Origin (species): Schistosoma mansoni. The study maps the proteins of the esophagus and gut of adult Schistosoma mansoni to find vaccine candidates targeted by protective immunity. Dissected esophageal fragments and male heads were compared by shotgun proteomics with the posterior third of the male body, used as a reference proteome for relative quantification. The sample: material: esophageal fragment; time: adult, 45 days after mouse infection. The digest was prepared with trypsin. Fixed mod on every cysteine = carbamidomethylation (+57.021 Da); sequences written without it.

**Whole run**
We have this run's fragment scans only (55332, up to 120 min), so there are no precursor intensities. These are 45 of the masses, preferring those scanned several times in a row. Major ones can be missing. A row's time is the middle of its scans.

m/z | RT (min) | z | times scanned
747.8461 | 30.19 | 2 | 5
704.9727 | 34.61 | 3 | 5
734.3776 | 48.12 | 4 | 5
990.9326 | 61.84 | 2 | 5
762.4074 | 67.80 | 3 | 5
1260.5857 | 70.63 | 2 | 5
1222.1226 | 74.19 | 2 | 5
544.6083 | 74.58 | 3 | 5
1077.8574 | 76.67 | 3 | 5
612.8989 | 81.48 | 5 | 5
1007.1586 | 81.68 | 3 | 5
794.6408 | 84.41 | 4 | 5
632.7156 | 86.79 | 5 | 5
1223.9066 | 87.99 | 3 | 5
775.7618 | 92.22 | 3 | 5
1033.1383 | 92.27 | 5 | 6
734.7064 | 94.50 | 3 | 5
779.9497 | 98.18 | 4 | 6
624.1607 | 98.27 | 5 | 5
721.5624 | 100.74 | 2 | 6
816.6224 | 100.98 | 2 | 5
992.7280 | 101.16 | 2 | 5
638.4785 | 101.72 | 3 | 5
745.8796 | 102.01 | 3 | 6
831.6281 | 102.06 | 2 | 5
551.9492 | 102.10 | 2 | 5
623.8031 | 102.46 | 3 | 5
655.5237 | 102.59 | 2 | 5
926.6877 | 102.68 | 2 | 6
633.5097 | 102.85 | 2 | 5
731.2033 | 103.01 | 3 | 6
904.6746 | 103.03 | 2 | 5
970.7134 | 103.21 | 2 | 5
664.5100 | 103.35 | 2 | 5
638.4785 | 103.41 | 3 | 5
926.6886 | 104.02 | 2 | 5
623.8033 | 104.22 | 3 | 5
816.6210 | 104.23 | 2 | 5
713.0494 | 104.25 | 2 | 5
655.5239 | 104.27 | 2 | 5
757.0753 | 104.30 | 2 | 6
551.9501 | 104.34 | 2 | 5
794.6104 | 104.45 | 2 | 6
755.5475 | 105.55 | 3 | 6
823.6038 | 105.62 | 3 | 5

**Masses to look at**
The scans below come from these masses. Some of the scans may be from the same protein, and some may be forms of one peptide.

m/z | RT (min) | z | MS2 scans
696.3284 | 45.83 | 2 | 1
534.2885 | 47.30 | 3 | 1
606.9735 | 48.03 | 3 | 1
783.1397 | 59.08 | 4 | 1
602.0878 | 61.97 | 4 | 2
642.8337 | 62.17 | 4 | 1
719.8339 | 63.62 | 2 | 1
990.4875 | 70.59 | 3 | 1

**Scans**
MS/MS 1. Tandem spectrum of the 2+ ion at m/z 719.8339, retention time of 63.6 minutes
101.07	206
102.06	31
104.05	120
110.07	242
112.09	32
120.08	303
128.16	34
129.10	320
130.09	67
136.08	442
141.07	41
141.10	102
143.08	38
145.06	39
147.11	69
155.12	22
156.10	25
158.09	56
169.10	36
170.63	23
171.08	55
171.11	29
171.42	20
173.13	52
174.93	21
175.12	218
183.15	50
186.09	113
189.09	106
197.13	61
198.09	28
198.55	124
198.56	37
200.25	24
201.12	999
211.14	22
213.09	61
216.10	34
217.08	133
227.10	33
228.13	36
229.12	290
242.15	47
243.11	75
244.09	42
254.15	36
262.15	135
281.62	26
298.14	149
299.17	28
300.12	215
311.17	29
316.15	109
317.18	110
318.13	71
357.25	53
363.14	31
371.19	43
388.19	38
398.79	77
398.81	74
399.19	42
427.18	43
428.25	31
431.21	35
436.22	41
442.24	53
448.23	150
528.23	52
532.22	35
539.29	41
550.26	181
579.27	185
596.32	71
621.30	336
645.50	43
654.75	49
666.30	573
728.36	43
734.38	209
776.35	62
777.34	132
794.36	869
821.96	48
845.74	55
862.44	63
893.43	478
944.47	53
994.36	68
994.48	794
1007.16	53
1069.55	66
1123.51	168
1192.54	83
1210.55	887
Candidates, best first:
- DISETVQSMWSR [almost certain, 99%]
Fragment assignments: 201.12 -> a2; 1210.55 -> y10; 794.36 -> y6; 994.48 -> y8; 666.30 -> y5; 893.43 -> y7; 229.12 -> b2; 175.12 -> y1; 300.12 -> int SET-H2O; 101.07 -> Imm-Q; 579.27 -> y4; 1123.51 -> y9; 448.23 -> y3; 298.14 -> b3-H2O; 262.15 -> y2; 217.08 -> int SE; 777.34 -> y6-NH3; 104.05 -> Imm-M; 316.15 -> b3; 189.09 -> int SE-CO; 1192.54 -> y10-H2O; 318.13 -> int SET; 776.35 -> y6-H2O; 158.09 -> y1-NH3; 528.23 -> b5-H2O; 427.18 -> b4-H2O; 228.13 -> int VQ; 431.21 -> y3-NH3; 216.10 -> int QS; 112.09 -> Imm-R-NH3; 102.06 -> Imm-E; 198.09 -> int QS-H2O

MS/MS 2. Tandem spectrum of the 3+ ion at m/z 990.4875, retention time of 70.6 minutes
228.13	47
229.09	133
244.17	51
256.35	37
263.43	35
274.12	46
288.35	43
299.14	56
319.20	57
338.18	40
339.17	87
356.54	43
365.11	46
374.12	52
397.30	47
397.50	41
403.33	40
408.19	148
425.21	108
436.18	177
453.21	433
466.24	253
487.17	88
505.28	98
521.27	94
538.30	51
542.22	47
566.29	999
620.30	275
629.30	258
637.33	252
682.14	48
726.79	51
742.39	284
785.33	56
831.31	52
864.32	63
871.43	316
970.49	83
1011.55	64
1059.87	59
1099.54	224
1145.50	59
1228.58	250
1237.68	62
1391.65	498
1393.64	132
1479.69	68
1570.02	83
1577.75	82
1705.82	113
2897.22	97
Candidates, best first:
- [Gln->pyro-Glu]-QLNNLALLCQNQGKYEEVELYYQR [almost certain, 99%]
Fragment assignments: 566.29 -> b5; 1391.65 -> y10; 453.21 -> b4; 871.43 -> y6; 742.39 -> y5; 620.30 -> b6-NH3; 629.30 -> y4; 466.24 -> y3; 637.33 -> b6; 1228.58 -> y9; 1099.54 -> y8; 436.18 -> b4-NH3; 229.09 -> int NN; 425.21 -> a4; 339.17 -> b3; 970.49 -> y7; 538.30 -> a5; 228.13 -> int LN; 274.12 -> int LC

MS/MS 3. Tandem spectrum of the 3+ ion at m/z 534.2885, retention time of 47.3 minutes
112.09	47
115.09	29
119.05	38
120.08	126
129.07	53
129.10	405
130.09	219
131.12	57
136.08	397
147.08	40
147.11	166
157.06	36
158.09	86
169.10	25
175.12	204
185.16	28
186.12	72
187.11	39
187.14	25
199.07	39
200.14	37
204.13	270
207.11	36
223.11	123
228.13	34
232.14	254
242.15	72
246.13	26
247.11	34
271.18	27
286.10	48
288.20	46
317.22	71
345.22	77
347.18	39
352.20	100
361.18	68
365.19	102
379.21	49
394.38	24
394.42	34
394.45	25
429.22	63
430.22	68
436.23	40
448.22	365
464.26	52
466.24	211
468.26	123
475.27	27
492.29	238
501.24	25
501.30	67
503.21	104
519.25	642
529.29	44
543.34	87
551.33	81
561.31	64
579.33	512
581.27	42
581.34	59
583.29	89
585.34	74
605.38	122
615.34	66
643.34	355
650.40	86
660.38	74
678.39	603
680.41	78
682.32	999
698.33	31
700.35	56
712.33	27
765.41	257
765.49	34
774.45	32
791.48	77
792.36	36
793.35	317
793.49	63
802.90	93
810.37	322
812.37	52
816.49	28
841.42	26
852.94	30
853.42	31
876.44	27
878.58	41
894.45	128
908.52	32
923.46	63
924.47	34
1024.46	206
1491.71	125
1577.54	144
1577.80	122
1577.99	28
Candidates, best first:
- TLHNLVIQYASEGR [almost certain, 99%]
Fragment assignments: 682.32 -> y6; 519.25 -> y5; 678.39 -> b6; 579.33 -> b5; 136.08 -> Imm-Y; 448.22 -> y4; 810.37 -> y7; 793.35 -> y7-NH3; 232.14 -> y2; 466.24 -> b4; 175.12 -> y1; 365.19 -> int LHN; 352.20 -> b3; 650.40 -> a6; 158.09 -> y1-NH3; 551.33 -> a5; 791.48 -> b7; 660.38 -> b6-H2O; 242.15 -> int IQ; 361.18 -> y3; 561.31 -> b5-H2O; 923.46 -> y8; 464.26 -> int HNLV; 112.09 -> Imm-R-NH3; 200.14 -> int NL-CO; 792.36 -> y7-H2O; 228.13 -> int NL; 774.45 -> b7-NH3; 187.14 -> a2; 501.24 -> y5-H2O
Apparently also in the isolation window: RLCVNHEDVRPDIVLLGK, 4+, precursor 534.05. Ions: 147.11 -> y1; 204.13 -> y2; 317.22 -> y3; 430.22 -> b3; 529.29 -> b4; 643.34 -> b5; 1024.46 -> b8; 1491.71 -> b12

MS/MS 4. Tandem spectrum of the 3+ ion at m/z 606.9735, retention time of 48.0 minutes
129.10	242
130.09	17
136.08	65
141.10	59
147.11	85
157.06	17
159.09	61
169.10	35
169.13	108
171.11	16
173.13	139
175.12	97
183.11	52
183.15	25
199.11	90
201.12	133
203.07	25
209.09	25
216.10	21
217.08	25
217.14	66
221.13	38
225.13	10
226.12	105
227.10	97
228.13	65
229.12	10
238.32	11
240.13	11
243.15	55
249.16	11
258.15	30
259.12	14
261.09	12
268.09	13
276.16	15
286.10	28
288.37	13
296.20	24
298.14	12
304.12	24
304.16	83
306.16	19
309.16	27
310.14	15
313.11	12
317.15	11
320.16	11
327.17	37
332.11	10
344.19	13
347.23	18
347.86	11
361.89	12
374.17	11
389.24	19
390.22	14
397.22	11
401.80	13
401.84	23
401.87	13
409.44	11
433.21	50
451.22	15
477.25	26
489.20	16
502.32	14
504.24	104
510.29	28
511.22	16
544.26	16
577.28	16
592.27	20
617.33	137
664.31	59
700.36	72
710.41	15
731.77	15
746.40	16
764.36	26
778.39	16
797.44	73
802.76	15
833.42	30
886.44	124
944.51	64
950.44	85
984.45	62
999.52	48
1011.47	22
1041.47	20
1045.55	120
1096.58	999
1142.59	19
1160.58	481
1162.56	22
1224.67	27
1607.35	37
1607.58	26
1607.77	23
Candidates, best first:
- ISDTNKPIWM[Oxidation]LAEER [almost certain, 99%]
Fragment assignments: 1096.58 -> y9-CH4SO; 1160.58 -> y9; 173.13 -> a2; 617.33 -> y5; 201.12 -> b2; 886.44 -> y7-CH4SO; 504.24 -> y4; 175.12 -> y1; 950.44 -> y7; 304.16 -> y2; 700.36 -> y6-CH4SO; 159.09 -> Imm-W; 183.11 -> b2-H2O; 433.21 -> y3; 999.52 -> y8-CH4SO; 286.10 -> int SDT-H2O; 1224.67 -> y10-CH4SO; 764.36 -> y6; 304.12 -> int SDT; 544.26 -> int PIWM[Oxidation]; 344.19 -> int TNK; 298.14 -> b3-H2O; 397.22 -> int PIW; 374.17 -> y6-NH3++
Apparently also in the isolation window: APTFSTVYSIK, 2+, precursor 607.33. Ions: 147.11 -> y1; 169.10 -> b2; 347.23 -> y3; 510.29 -> y4; 710.41 -> y6; 797.44 -> y7; 944.51 -> y8; 1045.55 -> y9

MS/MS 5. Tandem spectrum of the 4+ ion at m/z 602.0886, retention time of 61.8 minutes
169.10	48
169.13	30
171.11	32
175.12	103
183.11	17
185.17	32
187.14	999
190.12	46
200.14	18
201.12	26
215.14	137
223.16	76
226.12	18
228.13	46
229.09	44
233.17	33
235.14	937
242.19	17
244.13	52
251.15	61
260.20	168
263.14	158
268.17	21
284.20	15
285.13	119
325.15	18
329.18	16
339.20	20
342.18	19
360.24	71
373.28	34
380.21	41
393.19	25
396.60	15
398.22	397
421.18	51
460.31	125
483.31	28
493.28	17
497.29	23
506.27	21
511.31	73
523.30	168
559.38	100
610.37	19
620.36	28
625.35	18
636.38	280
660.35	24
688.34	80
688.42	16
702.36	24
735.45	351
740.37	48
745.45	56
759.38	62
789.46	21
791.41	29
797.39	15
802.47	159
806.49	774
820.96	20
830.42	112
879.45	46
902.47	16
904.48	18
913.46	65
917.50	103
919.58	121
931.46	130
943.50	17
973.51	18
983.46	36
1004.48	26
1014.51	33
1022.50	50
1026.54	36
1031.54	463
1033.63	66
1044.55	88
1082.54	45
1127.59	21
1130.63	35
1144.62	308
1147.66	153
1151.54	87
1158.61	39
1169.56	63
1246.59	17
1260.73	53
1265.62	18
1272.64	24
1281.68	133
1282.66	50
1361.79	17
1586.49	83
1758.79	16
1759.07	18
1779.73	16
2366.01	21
Candidates, best first:
- TLGPEHPAVAATLNNLAVLYGKR [almost certain, 98%]
Fragment assignments: 187.14 -> a2; 806.49 -> y7; 735.45 -> y6; 636.38 -> y5; 523.30 -> y4; 1147.66 -> y10; 215.14 -> b2; 919.58 -> y8; 175.12 -> y1; 1044.55 -> b11; 360.24 -> y3; 244.13 -> int AAT; 421.18 -> int GPEH; 1026.54 -> b11-H2O; 1130.63 -> y10-NH3; 1127.59 -> b12-H2O; 506.27 -> y4-NH3; 268.17 -> int LGP; 789.46 -> y7-NH3; 339.20 -> int PAVA; 342.18 -> int LNN; 973.51 -> b10; 226.12 -> int AAT-H2O; 1361.79 -> y12; 902.47 -> b9; 329.18 -> int TLN; 284.20 -> int LAV

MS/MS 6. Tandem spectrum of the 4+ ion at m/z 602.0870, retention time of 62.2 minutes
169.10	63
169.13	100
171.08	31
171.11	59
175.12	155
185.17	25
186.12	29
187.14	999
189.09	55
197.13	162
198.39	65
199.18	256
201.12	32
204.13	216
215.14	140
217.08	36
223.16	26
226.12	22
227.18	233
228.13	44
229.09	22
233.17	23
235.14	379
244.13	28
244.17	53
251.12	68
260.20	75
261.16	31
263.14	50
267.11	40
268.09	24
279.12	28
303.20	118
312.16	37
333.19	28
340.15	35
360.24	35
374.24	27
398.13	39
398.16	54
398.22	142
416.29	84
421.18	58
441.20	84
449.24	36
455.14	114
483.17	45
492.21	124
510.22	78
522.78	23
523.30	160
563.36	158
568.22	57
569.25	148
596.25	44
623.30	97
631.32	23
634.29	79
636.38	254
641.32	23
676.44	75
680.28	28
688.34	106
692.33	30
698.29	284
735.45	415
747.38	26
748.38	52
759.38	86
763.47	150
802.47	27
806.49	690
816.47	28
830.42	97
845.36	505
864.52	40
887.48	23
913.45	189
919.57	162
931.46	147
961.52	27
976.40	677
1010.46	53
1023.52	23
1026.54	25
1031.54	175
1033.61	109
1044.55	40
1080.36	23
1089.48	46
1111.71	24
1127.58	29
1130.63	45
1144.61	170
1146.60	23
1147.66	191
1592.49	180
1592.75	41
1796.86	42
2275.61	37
The same precursor as scan 5 and at about the same time. Recurring here: scan 5's y1, y3, y4, y5, y6, y7, y8 and y10.
Candidates, best first:
- TLGPEHPAVAATLNNLAVLYGKR [almost certain, 98%]
Fragment assignments: 187.14 -> a2; 806.49 -> y7; 735.45 -> y6; 636.38 -> y5; 1147.66 -> y10; 197.13 -> b2-H2O; 919.57 -> y8; 523.30 -> y4; 175.12 -> y1; 215.14 -> b2; 1033.61 -> y9; 421.18 -> int GPEH; 244.17 -> a3; 1130.63 -> y10-NH3; 1044.55 -> b11; 360.24 -> y3; 1127.58 -> b12-H2O; 244.13 -> int AAT; 1026.54 -> b11-H2O; 631.32 -> int PEHPAV; 522.78 -> b11++; 226.12 -> int AAT-H2O

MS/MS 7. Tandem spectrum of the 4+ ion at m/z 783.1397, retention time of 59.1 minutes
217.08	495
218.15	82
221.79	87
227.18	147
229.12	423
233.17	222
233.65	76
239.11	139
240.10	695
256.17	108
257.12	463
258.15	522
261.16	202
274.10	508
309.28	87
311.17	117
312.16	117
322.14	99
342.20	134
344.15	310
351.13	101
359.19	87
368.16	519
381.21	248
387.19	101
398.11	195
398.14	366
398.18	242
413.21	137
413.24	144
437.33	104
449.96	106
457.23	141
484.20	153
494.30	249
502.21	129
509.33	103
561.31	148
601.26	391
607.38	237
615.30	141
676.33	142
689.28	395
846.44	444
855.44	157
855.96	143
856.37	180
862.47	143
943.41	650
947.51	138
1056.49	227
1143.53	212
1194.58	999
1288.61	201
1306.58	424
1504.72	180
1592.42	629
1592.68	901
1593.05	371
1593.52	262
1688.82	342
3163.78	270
Candidates, best first:
- SEQQQISADLDLIANSKDADQHDILYAK [highly likely, 90%]
Fragment assignments: 217.08 -> b2; 601.26 -> b5; 1688.82 -> y15; 494.30 -> y4; 381.21 -> y3; 607.38 -> y5; 1288.61 -> y11; 218.15 -> y2

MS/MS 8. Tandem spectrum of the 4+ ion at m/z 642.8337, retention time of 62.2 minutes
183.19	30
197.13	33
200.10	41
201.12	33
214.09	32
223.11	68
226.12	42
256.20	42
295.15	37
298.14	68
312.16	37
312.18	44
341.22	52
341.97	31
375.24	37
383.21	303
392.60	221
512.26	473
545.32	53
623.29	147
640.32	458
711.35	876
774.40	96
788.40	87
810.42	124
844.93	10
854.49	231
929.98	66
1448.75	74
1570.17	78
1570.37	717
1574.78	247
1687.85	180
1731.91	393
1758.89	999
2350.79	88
Candidates, best first:
- RLFQENSWLRDELAVAQEAHR [almost certain, 99%]
Fragment assignments: 1758.89 -> b14; 711.35 -> y6; 512.26 -> y4; 640.32 -> y5; 383.21 -> y3; 1574.78 -> b12; 1687.85 -> b13; 623.29 -> y5-NH3; 810.42 -> y7; 788.40 -> b6; 545.32 -> b4; 312.18 -> y2; 200.10 -> int AQ; 295.15 -> y2-NH3

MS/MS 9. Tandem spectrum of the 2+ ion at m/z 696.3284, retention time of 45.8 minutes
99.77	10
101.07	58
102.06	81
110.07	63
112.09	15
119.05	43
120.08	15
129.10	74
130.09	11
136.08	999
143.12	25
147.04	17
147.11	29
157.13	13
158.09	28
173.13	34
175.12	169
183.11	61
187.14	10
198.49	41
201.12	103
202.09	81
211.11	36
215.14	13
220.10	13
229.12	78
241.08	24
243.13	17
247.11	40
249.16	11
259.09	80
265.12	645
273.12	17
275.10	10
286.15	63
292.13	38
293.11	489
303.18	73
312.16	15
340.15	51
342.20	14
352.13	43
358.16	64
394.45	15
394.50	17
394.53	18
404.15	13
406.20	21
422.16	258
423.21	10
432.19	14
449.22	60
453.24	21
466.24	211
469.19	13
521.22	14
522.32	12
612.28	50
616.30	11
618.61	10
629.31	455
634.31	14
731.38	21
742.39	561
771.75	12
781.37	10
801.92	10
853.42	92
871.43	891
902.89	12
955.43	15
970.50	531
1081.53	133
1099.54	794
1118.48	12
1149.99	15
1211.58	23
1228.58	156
Against scan 2, this peptide measures about 1577.80 Da lighter. Recurring here: scan 2's y3, y4, y5, y6, y7, y8 and y9.
Candidates, best first:
- YEEVELYYQR [almost certain, 99%]
Fragment assignments: 136.08 -> Imm-Y; 871.43 -> y6; 1099.54 -> y8; 265.12 -> a2; 742.39 -> y5; 970.50 -> y7; 293.11 -> b2; 629.31 -> y4; 422.16 -> b3; 466.24 -> y3; 175.12 -> y1; 1228.58 -> y9; 1081.53 -> y8-H2O; 201.12 -> int EV-CO; 853.42 -> y6-H2O; 102.06 -> Imm-E; 259.09 -> int EE; 229.12 -> int EV; 303.18 -> y2; 358.16 -> int EEV; 286.15 -> y2-NH3; 449.22 -> y3-NH3; 101.07 -> Imm-Q; 340.15 -> int EEV-H2O; 612.28 -> y4-NH3; 292.13 -> int YQ; 211.11 -> int EV-H2O; 158.09 -> y1-NH3; 241.08 -> int EE-H2O; 406.20 -> int ELY; 243.13 -> int EL; 112.09 -> Imm-R-NH3; 521.22 -> b4; 342.20 -> int VEL; 404.15 -> b3-H2O; 215.14 -> int EL-CO; 275.10 -> b2-H2O

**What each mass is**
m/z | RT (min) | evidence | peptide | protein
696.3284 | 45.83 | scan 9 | YEEVELYYQR | Kinesin light chain (A0A3Q0KB93)
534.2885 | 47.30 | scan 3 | TLHNLVIQYASEGR | Kinesin light chain (A0A3Q0KB93)
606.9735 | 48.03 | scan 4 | ISDTNKPIWM[Oxidation]LAEER | Kinesin light chain (A0A3Q0KB93)
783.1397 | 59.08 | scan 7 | SEQQQISADLDLIANSKDADQHDILYAK | Kinesin light chain (A0A3Q0KB93)
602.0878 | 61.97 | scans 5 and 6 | TLGPEHPAVAATLNNLAVLYGKR | Kinesin light chain (A0A3Q0KB93)
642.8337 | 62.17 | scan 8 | RLFQENSWLRDELAVAQEAHR | Kinesin light chain (A0A3Q0KB93)
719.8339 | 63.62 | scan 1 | DISETVQSMWSR | Kinesin light chain (A0A3Q0KB93)
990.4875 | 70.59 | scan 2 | [Gln->pyro-Glu]-QLNNLALLCQNQGKYEEVELYYQR | Kinesin light chain (A0A3Q0KB93)

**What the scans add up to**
- Scans 1, 2, 3, 4, 5, 6, 7, 8 and 9: 8 peptides of Kinesin light chain (A0A3Q0KB93). These scans cover residues 35-62, 108-128, 216-229, 289-311, 342-365, 420-434 and 445-456 of its 517 residues.